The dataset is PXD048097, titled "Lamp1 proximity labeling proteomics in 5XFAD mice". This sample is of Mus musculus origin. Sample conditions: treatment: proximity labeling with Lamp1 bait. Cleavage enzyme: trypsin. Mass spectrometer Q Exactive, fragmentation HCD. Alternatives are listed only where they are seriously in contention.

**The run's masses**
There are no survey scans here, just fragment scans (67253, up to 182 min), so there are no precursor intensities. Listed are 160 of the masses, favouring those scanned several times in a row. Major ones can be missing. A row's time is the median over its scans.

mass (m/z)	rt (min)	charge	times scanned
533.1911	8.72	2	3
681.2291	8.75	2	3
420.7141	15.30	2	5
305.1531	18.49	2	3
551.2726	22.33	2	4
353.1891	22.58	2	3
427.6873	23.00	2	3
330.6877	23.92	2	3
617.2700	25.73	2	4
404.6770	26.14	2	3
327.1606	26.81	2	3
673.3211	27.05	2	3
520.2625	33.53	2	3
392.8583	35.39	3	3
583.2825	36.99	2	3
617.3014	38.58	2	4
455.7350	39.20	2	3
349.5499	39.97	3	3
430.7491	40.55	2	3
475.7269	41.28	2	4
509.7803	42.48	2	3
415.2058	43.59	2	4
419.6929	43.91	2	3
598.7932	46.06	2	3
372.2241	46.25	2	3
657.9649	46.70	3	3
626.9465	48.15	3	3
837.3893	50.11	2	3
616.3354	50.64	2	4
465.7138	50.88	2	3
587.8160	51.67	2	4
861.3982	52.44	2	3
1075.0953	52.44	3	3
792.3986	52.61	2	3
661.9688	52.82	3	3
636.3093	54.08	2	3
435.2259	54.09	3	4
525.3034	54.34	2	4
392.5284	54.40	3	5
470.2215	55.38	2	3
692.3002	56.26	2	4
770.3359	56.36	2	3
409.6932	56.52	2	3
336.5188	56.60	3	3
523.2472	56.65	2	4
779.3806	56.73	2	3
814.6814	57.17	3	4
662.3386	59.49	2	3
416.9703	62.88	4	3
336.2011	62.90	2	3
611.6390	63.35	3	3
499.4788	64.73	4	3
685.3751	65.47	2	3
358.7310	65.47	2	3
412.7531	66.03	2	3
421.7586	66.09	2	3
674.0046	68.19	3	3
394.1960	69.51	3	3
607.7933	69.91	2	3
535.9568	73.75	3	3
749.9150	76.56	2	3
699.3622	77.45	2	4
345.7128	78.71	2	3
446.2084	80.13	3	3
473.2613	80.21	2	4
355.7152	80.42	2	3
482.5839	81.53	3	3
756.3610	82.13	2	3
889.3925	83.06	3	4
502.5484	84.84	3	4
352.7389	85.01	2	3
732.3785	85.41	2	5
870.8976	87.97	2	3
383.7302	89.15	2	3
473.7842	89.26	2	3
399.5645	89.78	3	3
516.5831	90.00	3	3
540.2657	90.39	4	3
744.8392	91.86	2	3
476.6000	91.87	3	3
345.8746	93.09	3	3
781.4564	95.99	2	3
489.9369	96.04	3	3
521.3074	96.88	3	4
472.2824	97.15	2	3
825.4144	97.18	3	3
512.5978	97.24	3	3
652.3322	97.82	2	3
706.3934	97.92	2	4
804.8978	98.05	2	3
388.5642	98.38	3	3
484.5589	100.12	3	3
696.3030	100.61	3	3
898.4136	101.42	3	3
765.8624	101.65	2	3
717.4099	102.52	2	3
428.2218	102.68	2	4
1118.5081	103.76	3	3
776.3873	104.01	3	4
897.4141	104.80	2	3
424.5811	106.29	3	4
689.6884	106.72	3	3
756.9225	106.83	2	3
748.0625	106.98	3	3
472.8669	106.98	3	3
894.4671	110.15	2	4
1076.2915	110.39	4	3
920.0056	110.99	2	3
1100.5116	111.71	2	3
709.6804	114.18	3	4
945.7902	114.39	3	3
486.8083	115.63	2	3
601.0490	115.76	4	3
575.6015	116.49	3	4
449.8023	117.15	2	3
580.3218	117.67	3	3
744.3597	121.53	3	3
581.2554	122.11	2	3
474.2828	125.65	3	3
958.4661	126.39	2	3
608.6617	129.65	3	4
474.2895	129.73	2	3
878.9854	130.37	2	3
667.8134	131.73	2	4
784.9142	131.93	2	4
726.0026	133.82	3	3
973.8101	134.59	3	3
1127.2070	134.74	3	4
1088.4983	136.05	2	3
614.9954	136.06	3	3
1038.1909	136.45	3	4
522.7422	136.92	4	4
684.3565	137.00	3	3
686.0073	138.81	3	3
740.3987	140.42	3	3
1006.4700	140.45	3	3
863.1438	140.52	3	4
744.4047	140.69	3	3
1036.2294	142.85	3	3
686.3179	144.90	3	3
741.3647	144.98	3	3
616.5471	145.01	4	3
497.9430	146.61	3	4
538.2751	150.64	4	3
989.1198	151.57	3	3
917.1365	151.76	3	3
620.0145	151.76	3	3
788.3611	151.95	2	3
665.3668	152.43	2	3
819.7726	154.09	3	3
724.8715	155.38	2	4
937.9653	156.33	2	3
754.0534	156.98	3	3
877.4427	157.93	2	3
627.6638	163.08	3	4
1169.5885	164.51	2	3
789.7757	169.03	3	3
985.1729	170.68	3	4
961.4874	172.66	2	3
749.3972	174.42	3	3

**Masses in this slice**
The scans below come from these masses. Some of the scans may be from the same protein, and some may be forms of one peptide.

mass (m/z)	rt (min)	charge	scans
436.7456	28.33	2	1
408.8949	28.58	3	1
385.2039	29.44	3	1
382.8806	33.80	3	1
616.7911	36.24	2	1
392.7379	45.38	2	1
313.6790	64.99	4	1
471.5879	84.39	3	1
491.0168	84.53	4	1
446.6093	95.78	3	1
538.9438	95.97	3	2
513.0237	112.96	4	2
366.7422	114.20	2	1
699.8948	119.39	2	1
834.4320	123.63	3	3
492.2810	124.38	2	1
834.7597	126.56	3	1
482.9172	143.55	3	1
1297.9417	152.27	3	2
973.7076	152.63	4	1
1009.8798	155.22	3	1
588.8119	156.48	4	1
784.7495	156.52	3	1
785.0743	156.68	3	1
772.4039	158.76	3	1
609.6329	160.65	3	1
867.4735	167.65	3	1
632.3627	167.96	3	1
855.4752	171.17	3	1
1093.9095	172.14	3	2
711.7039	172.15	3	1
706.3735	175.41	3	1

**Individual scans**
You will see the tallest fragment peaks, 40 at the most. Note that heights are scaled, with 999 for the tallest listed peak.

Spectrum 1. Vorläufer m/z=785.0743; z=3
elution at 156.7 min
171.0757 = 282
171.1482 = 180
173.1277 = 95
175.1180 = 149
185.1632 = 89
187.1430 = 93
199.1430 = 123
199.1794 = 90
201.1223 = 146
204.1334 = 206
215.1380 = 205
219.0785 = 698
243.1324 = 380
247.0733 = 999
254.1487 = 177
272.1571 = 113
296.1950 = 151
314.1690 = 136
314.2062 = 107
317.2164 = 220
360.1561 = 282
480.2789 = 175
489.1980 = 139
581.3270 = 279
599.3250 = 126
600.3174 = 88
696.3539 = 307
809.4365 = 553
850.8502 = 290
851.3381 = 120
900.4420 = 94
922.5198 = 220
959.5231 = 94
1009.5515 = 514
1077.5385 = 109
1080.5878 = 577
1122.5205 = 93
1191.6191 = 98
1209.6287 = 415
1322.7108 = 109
Marked peaks: none
Peptide matches: no peptide assigned

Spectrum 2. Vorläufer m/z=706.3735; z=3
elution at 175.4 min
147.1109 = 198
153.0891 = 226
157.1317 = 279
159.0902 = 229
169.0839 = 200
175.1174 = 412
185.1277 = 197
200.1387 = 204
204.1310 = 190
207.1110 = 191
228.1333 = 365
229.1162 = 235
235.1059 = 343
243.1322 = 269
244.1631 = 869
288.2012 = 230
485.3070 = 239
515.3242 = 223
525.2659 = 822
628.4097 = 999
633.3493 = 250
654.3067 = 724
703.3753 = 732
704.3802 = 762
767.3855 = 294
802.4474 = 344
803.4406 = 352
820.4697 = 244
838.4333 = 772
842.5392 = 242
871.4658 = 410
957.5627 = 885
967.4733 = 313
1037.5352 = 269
Marked peaks: 147.11: y1+, 204.13: y2+, 525.27: y5+, 654.31: y6+, 767.39: y7+, 802.45: b7+, 838.43: y8+, 871.47: b8-H2O+, 967.47: y9+
Peptide matches: {"IPTVFLMSFLEALETGYGK selected as M+1": "90%"}
Protein: Dual specificity calcium/calmodulin-dependent 3',5'-cyclic nucleotide phosphodiesterase 1B (Pde1b, Q01065)

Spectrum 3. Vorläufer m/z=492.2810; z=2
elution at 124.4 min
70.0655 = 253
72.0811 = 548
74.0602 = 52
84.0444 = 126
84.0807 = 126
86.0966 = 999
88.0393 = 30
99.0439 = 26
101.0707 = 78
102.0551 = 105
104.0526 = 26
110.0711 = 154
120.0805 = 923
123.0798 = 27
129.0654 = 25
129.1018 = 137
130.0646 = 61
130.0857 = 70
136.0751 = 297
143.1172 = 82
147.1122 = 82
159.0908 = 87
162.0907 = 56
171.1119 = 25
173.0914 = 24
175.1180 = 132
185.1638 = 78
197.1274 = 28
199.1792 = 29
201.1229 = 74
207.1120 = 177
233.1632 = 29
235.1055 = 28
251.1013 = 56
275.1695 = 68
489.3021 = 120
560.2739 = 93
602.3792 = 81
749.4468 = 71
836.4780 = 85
Marked peaks: 74.06: Imm-T, 84.08: Imm-K-NH3, 86.10: Imm-L/I, 101.07: internal-GA-CO, 120.08: Imm-F, 129.07: internal-GA, 129.10: y1-H2O+, 130.09: y1-NH3+, 143.12: internal-LG-CO, 147.11: y1+, 171.11: internal-LG, 201.12: y2-NH3+, 207.11: a2+, 235.11: b2+, 275.17: y3+, 489.30: y5+, 602.38: y6+, 749.45: y7+, 836.48: y8+
Peptide matches: {"FSFITLGAK": "99%"}
Protein: Signal-induced proliferation-associated 1-like protein 2 (Sipa1l2, Q80TE4)

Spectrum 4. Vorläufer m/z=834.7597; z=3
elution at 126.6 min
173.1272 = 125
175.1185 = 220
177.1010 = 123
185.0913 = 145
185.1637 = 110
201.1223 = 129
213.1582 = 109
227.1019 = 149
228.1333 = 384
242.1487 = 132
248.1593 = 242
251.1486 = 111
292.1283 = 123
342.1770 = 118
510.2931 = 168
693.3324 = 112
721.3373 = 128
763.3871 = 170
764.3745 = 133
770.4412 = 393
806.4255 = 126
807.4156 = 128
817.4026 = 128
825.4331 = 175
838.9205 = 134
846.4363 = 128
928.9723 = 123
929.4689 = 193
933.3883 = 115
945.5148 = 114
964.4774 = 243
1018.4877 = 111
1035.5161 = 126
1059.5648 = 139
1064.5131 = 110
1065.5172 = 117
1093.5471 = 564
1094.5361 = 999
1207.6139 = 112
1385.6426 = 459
Marked peaks: 228.13: b3+, 242.15: internal-IAG, 248.16: y2+, 292.13: internal-GFS, 510.29: y4+, 807.42: y7-H2O+, 825.43: y7+, 928.97: y18++, 929.47: y18++ isotope, 964.48: y19++, 1094.54: y10+, 1207.61: y11+
Peptide matches: {"GLGFSIAGGVGNQHIPGDN(+0.98)SIYVTK": "85%", "something unlisted": "15%"}
Protein: Disks large homolog 2 (Dlg2, Q91XM9) (or a close relative)

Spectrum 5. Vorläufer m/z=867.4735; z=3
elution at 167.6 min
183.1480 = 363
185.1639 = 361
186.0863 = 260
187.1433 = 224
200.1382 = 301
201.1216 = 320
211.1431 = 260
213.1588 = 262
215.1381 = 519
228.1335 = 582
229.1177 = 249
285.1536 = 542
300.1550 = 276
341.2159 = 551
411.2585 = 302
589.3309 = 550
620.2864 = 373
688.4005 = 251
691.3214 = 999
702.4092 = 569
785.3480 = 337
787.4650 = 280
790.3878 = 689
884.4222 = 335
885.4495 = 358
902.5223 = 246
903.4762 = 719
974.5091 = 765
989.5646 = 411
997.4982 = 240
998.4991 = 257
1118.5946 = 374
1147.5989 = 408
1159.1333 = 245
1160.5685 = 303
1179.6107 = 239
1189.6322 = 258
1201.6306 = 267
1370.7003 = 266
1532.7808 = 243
Marked peaks: 187.14: a2+, 215.14: b2+, 300.16: internal-AEV, 411.26: b4-H2O+, 589.33: y5+, 702.41: y6+, 902.52: y8+, 989.56: y9+, 1118.59: y10+, 1189.63: y11+
Peptide matches: {"TLTLLAEVVEPGSTAESSLLSVLDR": "90%"}
Protein: Pentatricopeptide repeat-containing protein 1, mitochondrial (Ptcd1, Q8C2E4)

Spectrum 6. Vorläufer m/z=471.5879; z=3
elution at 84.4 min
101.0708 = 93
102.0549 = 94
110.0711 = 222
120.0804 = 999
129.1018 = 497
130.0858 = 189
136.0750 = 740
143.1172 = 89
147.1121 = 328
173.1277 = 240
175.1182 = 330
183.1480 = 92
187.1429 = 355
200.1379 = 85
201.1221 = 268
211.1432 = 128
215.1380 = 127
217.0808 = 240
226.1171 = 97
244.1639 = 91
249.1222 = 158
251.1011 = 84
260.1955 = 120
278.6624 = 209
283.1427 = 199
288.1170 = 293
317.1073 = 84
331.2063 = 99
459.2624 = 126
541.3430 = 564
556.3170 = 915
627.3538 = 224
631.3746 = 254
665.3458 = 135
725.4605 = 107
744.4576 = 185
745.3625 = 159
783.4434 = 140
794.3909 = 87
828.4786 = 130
Marked peaks: 101.07: Imm-Q, 175.12: y1+, 187.14: a2+, 215.14: b2+, 278.66: y5++, 317.11: internal-SDN, 331.21: y3+, 459.26: y4+, 556.32: y5+, 783.44: y7+
Peptide matches: {"TLSDNVNLPQGVR": "95%"}
Protein: Serine/threonine-protein kinase DCLK1 (Dclk1, Q9JLM8)

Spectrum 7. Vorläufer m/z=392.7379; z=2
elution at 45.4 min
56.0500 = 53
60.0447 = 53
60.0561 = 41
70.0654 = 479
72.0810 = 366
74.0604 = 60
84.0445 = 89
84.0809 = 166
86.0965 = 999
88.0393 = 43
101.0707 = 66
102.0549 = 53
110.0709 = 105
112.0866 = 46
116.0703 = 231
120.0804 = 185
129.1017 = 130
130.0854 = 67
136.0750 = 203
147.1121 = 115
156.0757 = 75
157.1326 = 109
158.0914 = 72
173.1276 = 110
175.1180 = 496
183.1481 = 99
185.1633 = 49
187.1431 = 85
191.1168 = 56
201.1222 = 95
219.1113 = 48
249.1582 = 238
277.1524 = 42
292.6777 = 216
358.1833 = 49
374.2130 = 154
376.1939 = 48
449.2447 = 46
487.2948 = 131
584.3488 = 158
Marked peaks: 60.04: Imm-S, 70.07: Imm-P, 84.04: Imm-Q-NH3, 86.10: Imm-L/I, 101.07: Imm-Q, 112.09: Imm-R-NH3, 158.09: y1-NH3+, 173.13: a2+, 175.12: y1+, 201.12: b2+, 292.68: y5++, 374.21: y3+, 487.29: y4+, 584.35: y5+
Peptide matches: {"LSPLAQR": "98%"}
Protein: Malonate--CoA ligase ACSF3, mitochondrial (Acsf3, Q3URE1)

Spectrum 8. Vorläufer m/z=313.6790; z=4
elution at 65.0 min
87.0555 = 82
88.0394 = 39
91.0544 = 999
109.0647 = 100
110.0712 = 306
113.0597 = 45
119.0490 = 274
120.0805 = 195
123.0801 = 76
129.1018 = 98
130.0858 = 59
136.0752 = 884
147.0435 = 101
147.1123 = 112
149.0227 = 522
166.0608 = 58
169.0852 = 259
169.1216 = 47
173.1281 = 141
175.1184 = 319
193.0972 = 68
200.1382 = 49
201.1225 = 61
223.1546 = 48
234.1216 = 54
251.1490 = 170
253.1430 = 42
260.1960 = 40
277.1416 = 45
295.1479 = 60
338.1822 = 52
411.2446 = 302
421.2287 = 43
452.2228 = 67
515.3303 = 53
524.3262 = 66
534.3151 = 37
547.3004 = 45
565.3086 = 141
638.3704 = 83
Marked peaks: 87.06: Imm-N, 110.07: Imm-H, 136.08: Imm-Y, 175.12: y1+, 295.15: y2-NH3+, 338.18: internal-LHS, 411.24: y3+, 421.23: b7++, 452.22: internal-HSLN, 524.33: y4+, 638.37: y5+
Peptide matches: {"YLHSLNIVHR": "90%"}
Protein: Serine/threonine-protein kinase DCLK1 (Dclk1, Q9JLM8)

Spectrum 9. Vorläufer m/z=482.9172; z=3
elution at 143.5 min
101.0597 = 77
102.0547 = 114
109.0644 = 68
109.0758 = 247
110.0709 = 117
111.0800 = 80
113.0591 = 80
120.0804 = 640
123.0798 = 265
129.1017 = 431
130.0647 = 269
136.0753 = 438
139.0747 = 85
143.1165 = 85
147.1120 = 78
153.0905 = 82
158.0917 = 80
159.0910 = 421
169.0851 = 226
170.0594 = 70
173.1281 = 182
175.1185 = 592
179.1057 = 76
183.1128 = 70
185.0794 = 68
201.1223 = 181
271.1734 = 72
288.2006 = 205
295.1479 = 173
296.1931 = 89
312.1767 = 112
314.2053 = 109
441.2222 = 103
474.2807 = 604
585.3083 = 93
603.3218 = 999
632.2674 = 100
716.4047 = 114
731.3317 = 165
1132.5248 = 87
Marked peaks: 102.05: Imm-E, 158.09: y1-NH3+, 159.09: Imm-W, 175.12: y1+, 271.17: y2-NH3+, 288.20: y2+, 474.28: y3+, 585.31: y4-H2O+, 603.32: y4+, 716.40: y5+, 731.33: b6+, 1132.52: y8+
Peptide matches: {"VSKDDWLEWLR": "99%"}
Protein: Serine/threonine-protein kinase mTOR (Mtor, Q9JLN9)

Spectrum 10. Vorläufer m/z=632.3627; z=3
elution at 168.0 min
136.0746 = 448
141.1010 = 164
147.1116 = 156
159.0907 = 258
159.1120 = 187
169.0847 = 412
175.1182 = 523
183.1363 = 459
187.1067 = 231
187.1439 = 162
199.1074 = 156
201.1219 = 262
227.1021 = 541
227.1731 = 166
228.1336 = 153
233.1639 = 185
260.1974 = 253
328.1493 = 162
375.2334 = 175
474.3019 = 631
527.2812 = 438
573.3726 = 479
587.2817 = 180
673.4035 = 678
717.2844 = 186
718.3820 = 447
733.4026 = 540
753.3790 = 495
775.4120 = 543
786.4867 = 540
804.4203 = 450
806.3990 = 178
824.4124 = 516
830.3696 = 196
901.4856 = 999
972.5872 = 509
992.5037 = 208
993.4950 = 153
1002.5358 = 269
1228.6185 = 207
Marked peaks: 147.11: y1+, 159.09: Imm-W, 187.14: y3++, 199.11: b2+, 260.20: y2+, 527.28: b5+, 673.40: y5+, 753.38: b7+, 786.49: y6+, 806.40: b8-H2O+, 824.41: b8+, 972.59: y8+, 992.50: b10-H2O+, 993.50: b10-NH3+
Peptide matches: {"TPQLSPEAVSVLWNLLK": "90%"}
Protein: Zinc finger FYVE domain-containing protein 26 (Zfyve26, Q5DU37)
Probably mixed in: MGVEAVIALLEATPETPAC(+57.02)VVSLR, charge 4, m/z 632.34; its peaks: 175.12: y1+, 375.23: y3+, 474.30: y4+, 573.37: y5+, 587.28: b6+, 733.40: y6+, 901.49: y8+, 1002.54: y9+

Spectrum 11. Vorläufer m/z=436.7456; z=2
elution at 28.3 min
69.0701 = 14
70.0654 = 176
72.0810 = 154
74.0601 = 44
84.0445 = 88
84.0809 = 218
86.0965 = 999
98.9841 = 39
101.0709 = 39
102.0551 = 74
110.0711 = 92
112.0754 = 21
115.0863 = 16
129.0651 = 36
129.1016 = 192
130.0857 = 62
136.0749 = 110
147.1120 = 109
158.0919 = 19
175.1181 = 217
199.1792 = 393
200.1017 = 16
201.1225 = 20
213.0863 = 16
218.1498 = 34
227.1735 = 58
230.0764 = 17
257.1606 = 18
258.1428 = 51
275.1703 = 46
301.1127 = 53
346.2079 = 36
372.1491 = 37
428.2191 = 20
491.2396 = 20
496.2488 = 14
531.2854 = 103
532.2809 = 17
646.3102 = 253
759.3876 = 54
Marked peaks: 84.04: Imm-Q-NH3, 84.08: Imm-K-NH3, 86.10: Imm-L/I, 101.07: Imm-Q, 129.07: internal-GA, 129.10: y1-H2O+, 130.09: y1-NH3+, 147.11: y1+, 199.18: a2+, 200.10: internal-AQ, 227.17: b2+, 230.08: internal-DGG, 257.16: y2-H2O+, 258.14: y2-NH3+, 275.17: y2+, 301.11: internal-DGGA, 346.21: y3+, 531.29: y6+, 646.31: y7+, 759.39: y8+
Peptide matches: {"IIDGGAAQK": "99%"}
Protein: Disks large homolog 2 (Dlg2, Q91XM9)

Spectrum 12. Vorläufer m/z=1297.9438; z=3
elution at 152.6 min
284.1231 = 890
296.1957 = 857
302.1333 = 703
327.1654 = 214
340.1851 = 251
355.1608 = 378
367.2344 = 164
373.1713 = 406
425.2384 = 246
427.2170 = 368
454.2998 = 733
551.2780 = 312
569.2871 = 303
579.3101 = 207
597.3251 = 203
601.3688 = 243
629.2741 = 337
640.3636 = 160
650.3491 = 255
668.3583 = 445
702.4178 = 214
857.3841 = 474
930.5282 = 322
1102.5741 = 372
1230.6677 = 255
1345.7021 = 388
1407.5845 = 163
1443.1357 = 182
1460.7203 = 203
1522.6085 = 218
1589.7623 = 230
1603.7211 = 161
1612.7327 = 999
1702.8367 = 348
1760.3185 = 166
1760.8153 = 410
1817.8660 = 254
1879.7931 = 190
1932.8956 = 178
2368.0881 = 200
Marked peaks: 284.12: b3-H2O+, 296.20: internal-PVV, 302.13: b3+, 340.19: internal-PEL, 355.16: b4-H2O+, 367.23: internal-APVV, 373.17: b4+, 425.24: internal-VVPE, 427.22: internal-PELS, 454.30: y4+, 551.28: b6-H2O+, 569.29: b6+, 601.37: y5+, 629.27: internal-PELSSD, 640.36: a7+, 650.35: b7-H2O+, 668.36: b7+, 702.42: y6+, 930.53: y8+, 1102.57: y10+, 1230.67: y11+, 1345.70: y12+, 1443.14: y26++, 1460.72: y13+, 1589.76: y14+, 1603.72: y29-H2O++, 1612.73: y29++, 1702.84: y15+, 1760.32: y32++, 1760.82: y32++ isotope, 1817.87: y16+, 1932.90: y17+, 2368.09: y21+
Peptide matches: {"ETAAPVVPELSSDIDSSNFDDIEDDKGDVETFPIPK": "99%"}
Protein: Rho-associated protein kinase 2 (Rock2, P70336)

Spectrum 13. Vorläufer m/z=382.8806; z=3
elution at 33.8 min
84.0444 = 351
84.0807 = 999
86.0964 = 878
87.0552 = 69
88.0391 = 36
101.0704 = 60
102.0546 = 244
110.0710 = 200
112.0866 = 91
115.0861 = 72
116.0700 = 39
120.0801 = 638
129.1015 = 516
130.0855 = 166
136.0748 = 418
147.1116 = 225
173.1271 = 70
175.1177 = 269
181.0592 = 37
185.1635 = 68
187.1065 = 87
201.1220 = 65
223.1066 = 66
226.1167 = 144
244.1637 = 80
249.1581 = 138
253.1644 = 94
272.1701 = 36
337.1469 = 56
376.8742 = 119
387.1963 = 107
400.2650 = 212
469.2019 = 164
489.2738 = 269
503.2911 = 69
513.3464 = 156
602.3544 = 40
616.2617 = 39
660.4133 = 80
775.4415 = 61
Marked peaks: 84.04: Imm-E-H2O, 84.08: Imm-K-NH3, 86.10: Imm-L/I, 87.06: Imm-N, 88.04: Imm-D, 102.05: a1+, 112.09: Imm-R-NH3, 120.08: Imm-F, 129.10: y1-H2O+, 130.09: y1-NH3+, 147.11: y1+, 244.16: y2+, 376.87: precursor-H2O+++, 400.27: y3+, 469.20: b4-H2O+, 513.35: y4+, 616.26: b5-H2O+, 660.41: y5+, 775.44: y6+
Peptide matches: {"ENKDFIRPK": "99%"}
Protein: Serine/threonine-protein kinase DCLK1 (Dclk1, Q9JLM8)

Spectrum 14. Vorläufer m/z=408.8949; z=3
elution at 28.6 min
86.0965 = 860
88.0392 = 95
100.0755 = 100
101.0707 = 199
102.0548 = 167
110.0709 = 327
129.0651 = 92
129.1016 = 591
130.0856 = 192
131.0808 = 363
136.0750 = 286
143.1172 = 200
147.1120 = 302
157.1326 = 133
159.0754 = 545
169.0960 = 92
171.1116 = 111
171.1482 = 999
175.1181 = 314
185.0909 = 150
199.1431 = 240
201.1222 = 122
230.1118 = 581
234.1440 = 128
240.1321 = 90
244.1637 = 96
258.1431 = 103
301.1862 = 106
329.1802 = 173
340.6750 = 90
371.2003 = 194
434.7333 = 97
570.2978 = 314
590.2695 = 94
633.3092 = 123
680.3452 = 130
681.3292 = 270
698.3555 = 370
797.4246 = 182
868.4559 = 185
Marked peaks: 101.07: Imm-Q, 110.07: Imm-H, 129.10: y1-H2O+, 130.09: y1-NH3+, 131.08: internal-SA-CO, 143.12: internal-AV-CO, 147.11: y1+, 159.08: internal-SA, 171.11: internal-AV, 171.15: a2+, 199.14: b2+, 230.11: internal-SAA, 234.14: y2+, 240.13: internal-VSA-H2O, 258.14: internal-VSA, 329.18: internal-VSAA, 340.68: y6-H2O++, 371.20: y3+, 434.73: y8++, 570.30: y5+, 680.35: y6-H2O+, 681.33: y6-NH3+, 698.36: y6+, 797.42: y7+, 868.46: y8+
Peptide matches: {"VVSAAVQAQHSK": "99%"}
Protein: Rab3 GTPase-activating protein non-catalytic subunit (Rab3gap2, Q8BMG7)

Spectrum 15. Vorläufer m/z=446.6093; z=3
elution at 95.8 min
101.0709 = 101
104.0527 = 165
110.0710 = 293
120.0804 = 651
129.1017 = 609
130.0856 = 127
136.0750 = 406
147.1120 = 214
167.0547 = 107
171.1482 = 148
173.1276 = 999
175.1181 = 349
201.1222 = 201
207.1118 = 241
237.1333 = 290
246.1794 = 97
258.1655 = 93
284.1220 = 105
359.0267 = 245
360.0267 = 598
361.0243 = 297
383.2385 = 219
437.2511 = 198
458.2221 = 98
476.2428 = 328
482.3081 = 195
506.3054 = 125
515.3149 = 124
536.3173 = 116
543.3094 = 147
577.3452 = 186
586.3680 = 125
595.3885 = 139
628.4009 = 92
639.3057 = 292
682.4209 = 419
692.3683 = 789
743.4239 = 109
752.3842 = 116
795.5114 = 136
Marked peaks: 110.07: Imm-H, 129.10: y1-H2O+, 130.09: y1-NH3+, 147.11: y1+, 246.18: y2+, 383.24: y3+, 437.25: internal-SLVH, 482.31: y4+, 515.31: a5+, 543.31: b5+, 595.39: y5+, 682.42: y6+, 743.42: b7+, 795.51: y7+
Peptide matches: {"LKDSVLSLVHVK": "99%"}
Protein: C-Jun-amino-terminal kinase-interacting protein 3 (Mapk8ip3, Q9ESN9)

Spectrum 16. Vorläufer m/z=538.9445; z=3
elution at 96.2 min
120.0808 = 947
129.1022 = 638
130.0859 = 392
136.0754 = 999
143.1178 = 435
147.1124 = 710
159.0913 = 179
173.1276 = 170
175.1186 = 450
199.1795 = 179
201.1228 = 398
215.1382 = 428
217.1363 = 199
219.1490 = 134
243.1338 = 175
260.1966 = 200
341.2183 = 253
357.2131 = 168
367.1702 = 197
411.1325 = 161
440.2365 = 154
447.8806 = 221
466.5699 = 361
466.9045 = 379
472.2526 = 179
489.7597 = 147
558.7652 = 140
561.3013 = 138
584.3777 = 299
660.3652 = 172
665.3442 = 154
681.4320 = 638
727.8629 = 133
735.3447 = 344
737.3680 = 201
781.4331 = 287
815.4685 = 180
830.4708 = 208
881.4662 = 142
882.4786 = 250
Marked peaks: 120.08: Imm-F, 129.10: y1-H2O+, 130.09: y1-NH3+, 147.11: y1+, 215.14: a2+, 243.13: b2+, 440.24: y7++, 665.34: y5+, 735.34: b6+
Peptide matches: {"IEDMFVTILEFEK selected as M+1": "35%", "something unlisted": "65%"}
Protein: Dynein axonemal heavy chain 11 (Dnah11, E9Q7N9), if the peptide is right

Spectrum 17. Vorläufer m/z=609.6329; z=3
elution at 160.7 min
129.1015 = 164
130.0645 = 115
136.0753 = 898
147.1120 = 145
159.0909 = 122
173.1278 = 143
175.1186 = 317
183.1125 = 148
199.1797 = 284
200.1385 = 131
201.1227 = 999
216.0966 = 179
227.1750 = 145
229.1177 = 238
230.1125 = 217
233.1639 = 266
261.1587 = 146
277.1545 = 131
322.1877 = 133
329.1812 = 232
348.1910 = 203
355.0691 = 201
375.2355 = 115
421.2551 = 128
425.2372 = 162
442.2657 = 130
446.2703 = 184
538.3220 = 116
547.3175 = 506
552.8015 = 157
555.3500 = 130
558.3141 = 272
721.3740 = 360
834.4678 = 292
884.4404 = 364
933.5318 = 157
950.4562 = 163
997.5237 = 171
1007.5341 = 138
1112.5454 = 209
Marked peaks: 136.08: Imm-Y, 159.09: Imm-W, 175.12: y1+, 201.12: a2+, 229.12: b2+, 230.11: internal-TQ, 277.15: internal-LY, 322.19: y2+, 421.26: y3+, 558.31: y4+, 721.37: y5+, 884.44: y6+, 997.52: y7+, 1112.55: y8+
Peptide matches: {"DLTQAWDLYYHVFR": "99%"}
Protein: Serine/threonine-protein kinase mTOR (Mtor, Q9JLN9)

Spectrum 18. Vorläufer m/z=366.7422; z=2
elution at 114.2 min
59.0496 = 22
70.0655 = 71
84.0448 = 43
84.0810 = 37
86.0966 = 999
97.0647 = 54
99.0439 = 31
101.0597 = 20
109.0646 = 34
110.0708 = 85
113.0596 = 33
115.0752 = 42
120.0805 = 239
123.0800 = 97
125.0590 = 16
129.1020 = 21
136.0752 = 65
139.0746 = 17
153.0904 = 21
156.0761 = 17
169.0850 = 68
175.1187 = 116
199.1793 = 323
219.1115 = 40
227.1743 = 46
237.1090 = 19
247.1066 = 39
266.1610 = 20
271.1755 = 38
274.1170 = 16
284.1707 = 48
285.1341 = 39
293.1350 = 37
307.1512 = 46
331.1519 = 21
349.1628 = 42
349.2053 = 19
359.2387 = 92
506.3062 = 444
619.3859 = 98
Marked peaks: none
Peptide matches: unassigned

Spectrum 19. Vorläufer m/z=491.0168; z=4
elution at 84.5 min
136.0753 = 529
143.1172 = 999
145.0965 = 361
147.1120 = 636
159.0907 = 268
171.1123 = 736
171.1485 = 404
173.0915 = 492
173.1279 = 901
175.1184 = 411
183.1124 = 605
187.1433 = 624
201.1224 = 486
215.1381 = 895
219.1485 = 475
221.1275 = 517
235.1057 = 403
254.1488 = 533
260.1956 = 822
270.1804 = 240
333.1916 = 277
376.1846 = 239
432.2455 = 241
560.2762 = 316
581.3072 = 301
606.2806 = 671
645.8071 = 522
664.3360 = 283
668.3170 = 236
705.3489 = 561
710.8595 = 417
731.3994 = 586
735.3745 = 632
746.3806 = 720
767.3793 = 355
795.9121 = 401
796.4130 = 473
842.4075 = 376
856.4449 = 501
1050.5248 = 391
Marked peaks: 147.11: y1+, 173.13: a2+, 183.11: b2-H2O+, 201.12: b2+, 254.15: b3-H2O+, 260.20: y2+, 270.18: internal-AVV, 432.25: y4+, 645.81: y12-NH3++, 710.86: y13++, 746.38: y14++, 795.91: y15++, 796.41: y15++ isotope, 856.44: y8+, 1050.52: y10+
Peptide matches: {"VTAVVALQEGHSLSHGDLK": "99%"}
Protein: Malonate--CoA ligase ACSF3, mitochondrial (Acsf3, Q3URE1)

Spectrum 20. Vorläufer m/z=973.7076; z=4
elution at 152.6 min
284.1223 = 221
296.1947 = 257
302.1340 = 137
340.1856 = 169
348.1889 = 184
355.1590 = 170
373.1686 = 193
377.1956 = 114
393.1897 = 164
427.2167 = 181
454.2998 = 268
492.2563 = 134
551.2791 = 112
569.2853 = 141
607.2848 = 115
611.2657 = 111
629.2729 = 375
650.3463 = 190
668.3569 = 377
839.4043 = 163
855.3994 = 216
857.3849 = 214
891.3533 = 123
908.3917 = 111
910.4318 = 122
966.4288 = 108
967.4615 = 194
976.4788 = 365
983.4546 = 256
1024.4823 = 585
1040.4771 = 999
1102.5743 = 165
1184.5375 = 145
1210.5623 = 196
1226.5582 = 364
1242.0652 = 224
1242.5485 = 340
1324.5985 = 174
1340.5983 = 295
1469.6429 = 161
Same neutral mass as scan 12, in a different charge state and at about the same time. Recurring here: scan 12's b3+, b4+, b6+, b7+, y4+ and y10+.
Marked peaks: 284.12: b3-H2O+, 296.19: internal-PVV, 302.13: b3+, 340.19: internal-PEL, 355.16: b4-H2O+, 373.17: b4+, 427.22: internal-PELS, 454.30: y4+, 551.28: b6-H2O+, 569.29: b6+, 629.27: internal-PELSSD, 650.35: b7-H2O+, 668.36: b7+, 1040.48: y18++, 1102.57: y10+, 1184.54: y21++, 1242.07: y22++
Peptide matches: {"ETAAPVVPELSSDIDSSNFDDIEDDKGDVETFPIPK": "90%"}
Protein: Rho-associated protein kinase 2 (Rock2, P70336)
Probably mixed in: LFSMENWGGATFDVAM(+15.99)R, charge 2, m/z 974.44; its peaks: 348.19: b3+, 393.19: y3+, 492.26: y4+, 607.28: y5+, 855.40: y7+, 908.39: b7+, 983.45: y9+, 1226.56: y11+, 1340.60: y12+, 1469.64: y13+

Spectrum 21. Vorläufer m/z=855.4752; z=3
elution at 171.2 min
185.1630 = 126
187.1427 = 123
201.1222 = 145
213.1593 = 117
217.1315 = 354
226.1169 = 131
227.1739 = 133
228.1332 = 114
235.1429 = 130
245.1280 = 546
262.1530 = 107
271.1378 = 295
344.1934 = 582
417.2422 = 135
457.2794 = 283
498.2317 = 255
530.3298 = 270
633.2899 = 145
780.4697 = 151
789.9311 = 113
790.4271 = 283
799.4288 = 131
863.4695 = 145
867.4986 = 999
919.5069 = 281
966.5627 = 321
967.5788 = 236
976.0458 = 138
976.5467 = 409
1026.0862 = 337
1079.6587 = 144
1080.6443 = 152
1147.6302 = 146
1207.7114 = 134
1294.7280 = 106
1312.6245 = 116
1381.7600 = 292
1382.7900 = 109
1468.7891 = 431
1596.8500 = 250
Marked peaks: 185.16: internal-VL-CO, 213.16: internal-VL, 217.13: internal-PF-CO, 227.17: internal-LL, 245.13: internal-PF, 271.14: b3+, 344.19: internal-PFV, 417.24: y3+, 457.28: internal-PFVL, 498.23: b5-NH3+, 530.33: y4+, 780.47: y6+, 789.93: y14-H2O++, 790.43: y14-NH3++, 867.50: y7+, 919.51: y16++, 966.56: y8+, 976.05: y17++, 1079.66: y9+, 1147.63: y20++, 1207.71: y10+, 1294.73: y11+, 1381.76: y12+, 1468.79: y13+, 1596.85: y14+
Peptide matches: {"VGNPFVLLQQSSSQLVSHLLLER": "99%"}
Protein: Zinc finger FYVE domain-containing protein 26 (Zfyve26, Q5DU37)

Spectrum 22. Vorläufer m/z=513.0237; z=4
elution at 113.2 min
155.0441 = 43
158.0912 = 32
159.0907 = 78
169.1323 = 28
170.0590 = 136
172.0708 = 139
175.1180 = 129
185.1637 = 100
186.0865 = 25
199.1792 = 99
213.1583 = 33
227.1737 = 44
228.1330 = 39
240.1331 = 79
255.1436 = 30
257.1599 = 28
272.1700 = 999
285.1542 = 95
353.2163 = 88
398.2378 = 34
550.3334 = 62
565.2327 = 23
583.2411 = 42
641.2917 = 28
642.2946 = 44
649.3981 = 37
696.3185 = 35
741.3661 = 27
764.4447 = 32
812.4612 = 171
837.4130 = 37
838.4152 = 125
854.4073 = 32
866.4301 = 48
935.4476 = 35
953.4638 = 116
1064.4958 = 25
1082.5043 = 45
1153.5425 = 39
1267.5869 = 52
Marked peaks: 155.04: b2-NH3+, 158.09: y1-NH3+, 172.07: b2+, 175.12: y1+, 186.09: internal-NA, 199.18: internal-LL-CO, 227.17: internal-LL, 228.13: internal-NL, 255.14: y2-NH3+, 257.16: a3+, 272.17: y2+, 285.15: b3+, 398.24: b4+, 854.41: y7+
Peptide matches: {"GNLLINAESGLLSHDKDPR": "90%"}
Protein: Synaptotagmin-11 (Syt11, Q9R0N3)

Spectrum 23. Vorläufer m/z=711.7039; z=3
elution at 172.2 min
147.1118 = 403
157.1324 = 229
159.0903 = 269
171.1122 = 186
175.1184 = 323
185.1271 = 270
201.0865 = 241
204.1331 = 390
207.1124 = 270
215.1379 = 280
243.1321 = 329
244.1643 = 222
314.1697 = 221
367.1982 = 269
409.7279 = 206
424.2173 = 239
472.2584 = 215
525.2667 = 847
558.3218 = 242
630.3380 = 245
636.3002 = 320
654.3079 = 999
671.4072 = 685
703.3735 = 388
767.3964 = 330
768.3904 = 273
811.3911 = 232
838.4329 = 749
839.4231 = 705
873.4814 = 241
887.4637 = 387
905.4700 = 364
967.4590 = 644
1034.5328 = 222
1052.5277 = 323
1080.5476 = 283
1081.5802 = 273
Marked peaks: 147.11: y1+, 157.13: internal-AL-CO, 185.13: internal-AL, 201.09: internal-EA, 204.13: y2+, 215.14: internal-LE-CO, 243.13: internal-LE, 314.17: internal-LEA, 367.20: y3+, 424.22: y4+, 525.27: y5+, 558.32: b5+, 636.30: y6-H2O+, 654.31: y6+, 671.41: b6+, 767.40: y7+, 838.43: y8+, 887.46: b8-H2O+, 905.47: b8+, 967.46: y9+, 1034.53: b9-H2O+, 1052.53: b9+, 1080.55: y10+
Peptide matches: {"IPTVFLM(+15.99)SFLEALETGYGK selected as M+1": "98%"}
Protein: Dual specificity calcium/calmodulin-dependent 3',5'-cyclic nucleotide phosphodiesterase 1B (Pde1b, Q01065)

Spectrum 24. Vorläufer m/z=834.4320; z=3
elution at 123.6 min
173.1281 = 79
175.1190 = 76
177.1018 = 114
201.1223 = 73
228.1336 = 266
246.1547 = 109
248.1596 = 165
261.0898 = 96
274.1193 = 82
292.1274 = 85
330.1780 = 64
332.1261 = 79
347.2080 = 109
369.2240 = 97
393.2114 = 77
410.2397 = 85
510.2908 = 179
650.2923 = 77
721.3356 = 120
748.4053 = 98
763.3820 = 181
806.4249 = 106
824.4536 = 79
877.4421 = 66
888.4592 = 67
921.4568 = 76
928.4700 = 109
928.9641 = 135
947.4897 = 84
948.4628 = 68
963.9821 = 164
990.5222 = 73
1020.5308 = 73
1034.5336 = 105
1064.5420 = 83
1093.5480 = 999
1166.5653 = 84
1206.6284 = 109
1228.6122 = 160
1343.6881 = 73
Against scan 4, the neutral mass is about 0.98 Da lighter. The peaks in common include that scan's b3+, y2+ and y4+. Shifted by that mass, divided by the ion's charge: that scan's y7+ to 824.45, y10+ to 1093.55, y11+ to 1206.63, y18++ to 928.47, y19++ to 963.98.
Marked peaks: 173.13: internal-SI-CO, 201.12: internal-SI, 228.13: b3+, 248.16: y2+, 274.12: internal-GFS-H2O, 292.13: internal-GFS, 510.29: y4+, 824.45: y7+, 921.46: y8-H2O+, 928.47: y18++, 928.96: y18++ isotope, 963.98: y19++, 1020.53: y20++, 1093.55: y10+, 1206.63: y11+, 1343.69: y12+
Peptide matches: {"GLGFSIAGGVGNQHIPGDNSIYVTK": "90%"}
Protein: Disks large homolog 2 (Dlg2, Q91XM9) (or a close relative)

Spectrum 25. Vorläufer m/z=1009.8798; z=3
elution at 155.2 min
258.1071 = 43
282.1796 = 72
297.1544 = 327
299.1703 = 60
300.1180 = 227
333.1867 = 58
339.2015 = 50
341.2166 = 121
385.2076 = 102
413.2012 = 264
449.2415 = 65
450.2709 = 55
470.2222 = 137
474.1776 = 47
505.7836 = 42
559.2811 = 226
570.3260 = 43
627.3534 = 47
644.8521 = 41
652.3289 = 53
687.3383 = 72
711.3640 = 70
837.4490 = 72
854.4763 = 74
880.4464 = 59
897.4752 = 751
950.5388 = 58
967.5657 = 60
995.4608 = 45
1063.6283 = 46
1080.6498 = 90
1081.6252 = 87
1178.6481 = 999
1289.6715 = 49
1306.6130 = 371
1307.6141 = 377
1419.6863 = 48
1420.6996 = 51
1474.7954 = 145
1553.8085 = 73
Marked peaks: 258.11: internal-EQ, 282.18: internal-PAL, 297.15: internal-QPA, 333.19: y3+, 339.20: internal-PIQ, 341.22: b3+, 449.24: y8++, 474.18: internal-SEEQ, 505.78: y9++, 559.28: y5+, 570.33: internal-PVM(+15.99)LI, 644.85: y12-H2O++, 687.34: y6+, 837.45: b8-NH3+, 854.48: b8+, 880.45: y8-NH3+, 897.48: y8+, 950.54: b9-NH3+, 967.57: b9+, 1080.65: b10+, 1178.65: y11+, 1289.67: y12-NH3+, 1474.80: y14+, 1553.81: b14+
Peptide matches: {"IINLGPVM(+15.99)LISEEQPAQPALPIQPEGTR": "90%"}
Protein: Type 2 phosphatidylinositol 4,5-bisphosphate 4-phosphatase (Pip4p2, Q9CZX7)

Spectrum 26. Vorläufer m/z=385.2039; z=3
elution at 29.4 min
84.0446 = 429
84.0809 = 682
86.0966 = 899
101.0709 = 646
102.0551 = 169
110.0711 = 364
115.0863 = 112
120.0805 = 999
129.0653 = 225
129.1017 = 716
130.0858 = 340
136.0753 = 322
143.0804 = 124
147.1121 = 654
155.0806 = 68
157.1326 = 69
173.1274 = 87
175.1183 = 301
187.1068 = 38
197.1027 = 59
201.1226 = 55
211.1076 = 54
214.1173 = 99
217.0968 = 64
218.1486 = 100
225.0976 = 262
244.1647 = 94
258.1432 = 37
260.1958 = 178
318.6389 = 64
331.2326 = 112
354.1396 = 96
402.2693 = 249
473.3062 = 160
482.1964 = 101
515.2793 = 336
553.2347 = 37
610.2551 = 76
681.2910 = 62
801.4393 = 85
Marked peaks: 84.04: Imm-E-H2O, 84.08: Imm-K-NH3, 86.10: Imm-L/I, 101.07: a2+, 102.06: Imm-E, 110.07: Imm-H, 115.09: internal-AA-CO, 129.07: b2+, 129.10: y1-H2O+, 130.09: y1-NH3+, 143.08: internal-AA, 147.11: y1+, 197.10: internal-SH-CO, 214.12: internal-AAA, 225.10: internal-SH, 260.20: y2+, 331.23: y3+, 354.14: internal-SHE, 402.27: y4+, 473.31: y5+, 482.20: b5+, 610.26: b6+, 681.29: b7+, 801.44: y8+
Peptide matches: {"GASHEQAAAALK": "99%"}
Protein: Disks large homolog 2 (Dlg2, Q91XM9)

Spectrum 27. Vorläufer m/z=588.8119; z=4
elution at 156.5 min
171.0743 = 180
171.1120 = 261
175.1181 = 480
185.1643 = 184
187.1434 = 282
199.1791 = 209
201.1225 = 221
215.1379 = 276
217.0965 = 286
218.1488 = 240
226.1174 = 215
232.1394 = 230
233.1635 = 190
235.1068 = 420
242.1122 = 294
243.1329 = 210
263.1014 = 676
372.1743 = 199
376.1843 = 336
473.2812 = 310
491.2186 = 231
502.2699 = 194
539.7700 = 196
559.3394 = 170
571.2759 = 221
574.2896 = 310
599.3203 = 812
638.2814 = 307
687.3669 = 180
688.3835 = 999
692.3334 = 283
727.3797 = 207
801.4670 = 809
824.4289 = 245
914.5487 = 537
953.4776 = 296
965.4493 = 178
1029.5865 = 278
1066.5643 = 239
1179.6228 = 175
Marked peaks: 171.11: b2+, 175.12: y1+, 502.27: y4+, 539.77: y9++, 599.32: y5+, 692.33: y12++, 965.45: y8+
Peptide matches: {"GLTIVGSVLEGTFLDNHPQAQR": "90%"}
Protein: Solute carrier family 12 member 5 (Slc12a5, Q91V14)

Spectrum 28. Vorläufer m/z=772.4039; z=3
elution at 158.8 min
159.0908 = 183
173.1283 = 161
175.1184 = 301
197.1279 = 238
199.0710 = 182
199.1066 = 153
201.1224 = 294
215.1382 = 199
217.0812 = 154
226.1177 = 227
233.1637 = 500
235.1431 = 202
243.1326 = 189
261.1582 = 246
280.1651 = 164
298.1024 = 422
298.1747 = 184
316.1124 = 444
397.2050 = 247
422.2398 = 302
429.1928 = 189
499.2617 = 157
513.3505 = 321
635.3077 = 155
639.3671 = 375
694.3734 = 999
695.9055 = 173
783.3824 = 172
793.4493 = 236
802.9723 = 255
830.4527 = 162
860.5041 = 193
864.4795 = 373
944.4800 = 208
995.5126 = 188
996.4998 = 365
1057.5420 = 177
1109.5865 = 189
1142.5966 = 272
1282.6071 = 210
Marked peaks: 199.11: y3++, 233.16: a2+, 261.16: b2+, 280.17: internal-VPT-H2O, 298.17: internal-VPT, 397.21: y3+, 635.31: b6+, 694.37: y6+, 793.45: y7+, 864.48: y8+, 995.51: y9+, 1142.60: y10+
Peptide matches: {"FLSSEAPQITVFMAVPTVYSK": "90%"}
Protein: Malonate--CoA ligase ACSF3, mitochondrial (Acsf3, Q3URE1)

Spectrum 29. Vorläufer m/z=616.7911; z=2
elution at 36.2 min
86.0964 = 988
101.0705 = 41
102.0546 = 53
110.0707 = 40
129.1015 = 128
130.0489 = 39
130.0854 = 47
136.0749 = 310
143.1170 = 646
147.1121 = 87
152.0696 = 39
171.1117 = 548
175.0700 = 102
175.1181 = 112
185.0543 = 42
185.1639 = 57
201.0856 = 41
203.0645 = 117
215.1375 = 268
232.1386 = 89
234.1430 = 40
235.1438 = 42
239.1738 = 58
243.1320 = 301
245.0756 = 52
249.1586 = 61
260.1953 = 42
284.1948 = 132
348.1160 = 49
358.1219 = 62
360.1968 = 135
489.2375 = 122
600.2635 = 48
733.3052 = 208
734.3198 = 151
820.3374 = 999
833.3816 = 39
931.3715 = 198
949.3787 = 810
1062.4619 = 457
Marked peaks: 86.10: Imm-L/I, 101.07: Imm-Q, 102.05: Imm-E, 143.12: a2+, 171.11: b2+, 175.07: internal-SD-CO, 175.12: y1+, 185.05: internal-SD-H2O, 203.06: internal-SD, 215.14: internal-IE-CO, 232.14: y2+, 243.13: internal-IE, 245.08: internal-DE, 284.19: b3+, 360.20: y3+, 489.24: y4+, 600.26: y5-H2O+, 733.31: y6+, 820.34: y7+, 931.37: y8-H2O+, 949.38: y8+, 1062.46: y9+
Peptide matches: {"AVIESDEEQGR": "99%"}
Protein: Secernin-1 (Scrn1, Q9CZC8)

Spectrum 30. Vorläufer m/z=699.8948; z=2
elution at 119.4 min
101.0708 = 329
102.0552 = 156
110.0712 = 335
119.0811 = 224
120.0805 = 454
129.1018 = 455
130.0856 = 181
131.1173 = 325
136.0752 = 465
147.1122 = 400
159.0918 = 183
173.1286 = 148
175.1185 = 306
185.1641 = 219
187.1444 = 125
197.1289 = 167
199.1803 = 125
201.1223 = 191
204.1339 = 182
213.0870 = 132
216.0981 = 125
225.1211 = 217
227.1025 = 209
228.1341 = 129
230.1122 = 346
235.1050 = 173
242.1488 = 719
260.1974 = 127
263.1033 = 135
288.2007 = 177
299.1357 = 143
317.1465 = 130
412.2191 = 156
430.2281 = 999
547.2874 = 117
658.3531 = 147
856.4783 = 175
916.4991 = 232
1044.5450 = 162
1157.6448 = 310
Marked peaks: 101.07: Imm-Q, 102.06: Imm-E, 129.10: y1-H2O+, 130.09: y1-NH3+, 147.11: y1+, 204.13: y2+, 213.09: b2-NH3+, 230.11: b2+, 299.14: b3-H2O+, 317.15: b3+, 412.22: b4-H2O+, 430.23: b4+, 856.48: b8+
Peptide matches: {"TQSLLLEAIPEGK": "99%"}
Protein: Zinc finger FYVE domain-containing protein 26 (Zfyve26, Q5DU37)

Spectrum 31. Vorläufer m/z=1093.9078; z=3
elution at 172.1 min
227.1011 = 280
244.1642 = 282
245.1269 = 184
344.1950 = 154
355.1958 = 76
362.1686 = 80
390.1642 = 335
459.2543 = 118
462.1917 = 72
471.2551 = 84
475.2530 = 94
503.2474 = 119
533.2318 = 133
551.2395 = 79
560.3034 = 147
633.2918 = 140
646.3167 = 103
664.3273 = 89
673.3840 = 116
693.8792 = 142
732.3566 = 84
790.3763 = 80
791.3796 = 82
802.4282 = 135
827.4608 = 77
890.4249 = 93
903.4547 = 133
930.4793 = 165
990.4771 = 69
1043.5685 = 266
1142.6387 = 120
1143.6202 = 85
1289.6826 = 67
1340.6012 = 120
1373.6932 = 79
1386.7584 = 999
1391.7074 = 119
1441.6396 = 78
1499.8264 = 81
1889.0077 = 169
Marked peaks: 227.10: internal-PE, 244.16: y2+, 245.13: internal-PF, 344.20: internal-PFV, 355.20: y3-NH3+, 390.16: internal-PEY, 459.25: y4+, 462.19: b5-H2O+, 503.25: internal-LPEY, 533.23: b6-H2O+, 551.24: b6+, 560.30: y5+, 646.32: b7-H2O+, 664.33: b7+, 673.38: y6+, 693.88: y12++, 790.38: b9-H2O+, 791.38: b9-H2O+ isotope, 802.43: y7+, 903.45: b10-H2O+, 930.48: y8+, 990.48: b11-H2O+, 1043.57: y9+, 1142.64: y10+, 1373.69: b15-H2O+, 1386.76: y12+, 1391.71: b15+, 1499.83: y13+, 1889.01: y16+
Peptide matches: {"SAASYALGSISVGNLPEYLPFVLQEITSQPK": "90%"}
Protein: Cullin-associated NEDD8-dissociated protein 1 (Cand1, Q6ZQ38)

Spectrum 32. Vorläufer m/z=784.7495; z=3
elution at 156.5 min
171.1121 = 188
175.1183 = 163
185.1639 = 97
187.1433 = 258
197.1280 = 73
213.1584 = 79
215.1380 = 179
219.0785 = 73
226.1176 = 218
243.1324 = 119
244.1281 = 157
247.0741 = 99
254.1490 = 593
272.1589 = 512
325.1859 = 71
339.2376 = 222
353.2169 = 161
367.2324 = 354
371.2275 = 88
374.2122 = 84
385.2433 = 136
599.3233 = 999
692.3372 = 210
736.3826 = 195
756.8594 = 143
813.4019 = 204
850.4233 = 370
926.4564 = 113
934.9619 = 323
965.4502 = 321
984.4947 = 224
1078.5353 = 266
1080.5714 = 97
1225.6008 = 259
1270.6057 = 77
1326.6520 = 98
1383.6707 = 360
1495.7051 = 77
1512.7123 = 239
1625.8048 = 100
The same neutral mass as scan 27, in a different charge state and at about the same time. The peaks in common include that scan's b2+, y1+, y5+, y8+ and y12++.
Marked peaks: 171.11: b2+, 175.12: y1+, 185.16: internal-IV-CO, 187.14: internal-LT-CO, 197.13: internal-LT-H2O, 213.16: internal-IV, 215.14: internal-LT, 226.12: internal-PQ, 243.13: internal-LE, 244.13: internal-VGS, 254.15: b3-H2O+, 272.16: b3+, 367.23: b4-H2O+, 371.23: internal-TIVG, 374.21: y3+, 385.24: b4+, 599.32: y5+, 692.34: y12++, 736.38: y6+, 756.86: y13++, 813.40: y14++, 850.42: y7+, 926.46: y17-NH3++, 934.96: y17++, 965.45: y8+, 984.49: y18++, 1078.54: y9+, 1225.60: y10+, 1326.65: y11+, 1383.67: y12+, 1512.71: y13+, 1625.80: y14+
Peptide matches: {"GLTIVGSVLEGTFLDNHPQAQR": "99%"}
Protein: Solute carrier family 12 member 5 (Slc12a5, Q91V14)

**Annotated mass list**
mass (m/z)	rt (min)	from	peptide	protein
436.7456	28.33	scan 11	IIDGGAAQK	Dlg2
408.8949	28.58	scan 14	VVSAAVQAQHSK	Rab3gap2
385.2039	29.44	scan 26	GASHEQAAAALK	Dlg2
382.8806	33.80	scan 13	ENKDFIRPK	Dclk1
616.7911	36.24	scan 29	AVIESDEEQGR	Scrn1
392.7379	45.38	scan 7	LSPLAQR	Acsf3
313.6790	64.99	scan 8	YLHSLNIVHR	Dclk1
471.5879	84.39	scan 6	TLSDNVNLPQGVR	Dclk1
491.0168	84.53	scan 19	VTAVVALQEGHSLSHGDLK	Acsf3
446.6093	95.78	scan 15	LKDSVLSLVHVK	Mapk8ip3
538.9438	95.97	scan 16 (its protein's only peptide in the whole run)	IEDMFVTILEFEK selected as M+1 (only a guess)	Dnah11, if the peptide is right (rests on one peptide)
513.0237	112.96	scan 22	GNLLINAESGLLSHDKDPR	Syt11
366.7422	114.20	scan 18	unknown	-
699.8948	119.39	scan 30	TQSLLLEAIPEGK	Zfyve26
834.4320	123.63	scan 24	GLGFSIAGGVGNQHIPGDNSIYVTK	Dlg2 (or a close relative)
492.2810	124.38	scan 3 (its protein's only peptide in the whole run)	FSFITLGAK	Sipa1l2 (rests on one peptide)
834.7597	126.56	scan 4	GLGFSIAGGVGNQHIPGDN(+0.98)SIYVTK	Dlg2 (or a close relative)
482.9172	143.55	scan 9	VSKDDWLEWLR	Mtor
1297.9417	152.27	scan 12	ETAAPVVPELSSDIDSSNFDDIEDDKGDVETFPIPK	Rock2
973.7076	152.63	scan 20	ETAAPVVPELSSDIDSSNFDDIEDDKGDVETFPIPK	Rock2
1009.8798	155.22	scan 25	IINLGPVM(+15.99)LISEEQPAQPALPIQPEGTR	Pip4p2
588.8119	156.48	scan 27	GLTIVGSVLEGTFLDNHPQAQR	Slc12a5
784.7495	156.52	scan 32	GLTIVGSVLEGTFLDNHPQAQR	Slc12a5
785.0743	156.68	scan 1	unknown	-
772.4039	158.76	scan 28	FLSSEAPQITVFMAVPTVYSK	Acsf3
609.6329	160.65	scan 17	DLTQAWDLYYHVFR	Mtor
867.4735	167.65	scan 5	TLTLLAEVVEPGSTAESSLLSVLDR	Ptcd1
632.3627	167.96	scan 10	TPQLSPEAVSVLWNLLK	Zfyve26
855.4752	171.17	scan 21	VGNPFVLLQQSSSQLVSHLLLER	Zfyve26
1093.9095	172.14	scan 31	SAASYALGSISVGNLPEYLPFVLQEITSQPK	Cand1
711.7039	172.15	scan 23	IPTVFLM(+15.99)SFLEALETGYGK selected as M+1	Pde1b
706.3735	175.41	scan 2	IPTVFLMSFLEALETGYGK selected as M+1	Pde1b

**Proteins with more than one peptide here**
- Scans 4, 11, 24 and 26: 3 peptides of Disks large homolog 2 (Dlg2, Q91XM9). These scans cover residues 202-235 and 477-488 of its 852 residues. 1 of the peptides could also come from a close relative.
- Scans 6, 8 and 13: 3 peptides of Serine/threonine-protein kinase DCLK1 (Dclk1, Q9JLM8). These scans cover residues 94-106, 178-186 and 517-526 of its 756 residues.
- Scans 7, 19 and 28: 3 peptides of Malonate--CoA ligase ACSF3, mitochondrial (Acsf3, Q3URE1). These scans cover residues 156-162, 279-299 and 514-532 of its 583 residues.
- Scans 9 and 17: 2 peptides of Serine/threonine-protein kinase mTOR (Mtor, Q9JLN9). These scans cover residues 1275-1285 and 2096-2109 of its 2549 residues.
- Scans 10, 21 and 30: 3 peptides of Zinc finger FYVE domain-containing protein 26 (Zfyve26, Q5DU37). These scans cover residues 140-156, 1172-1194 and 2131-2143 of its 2529 residues.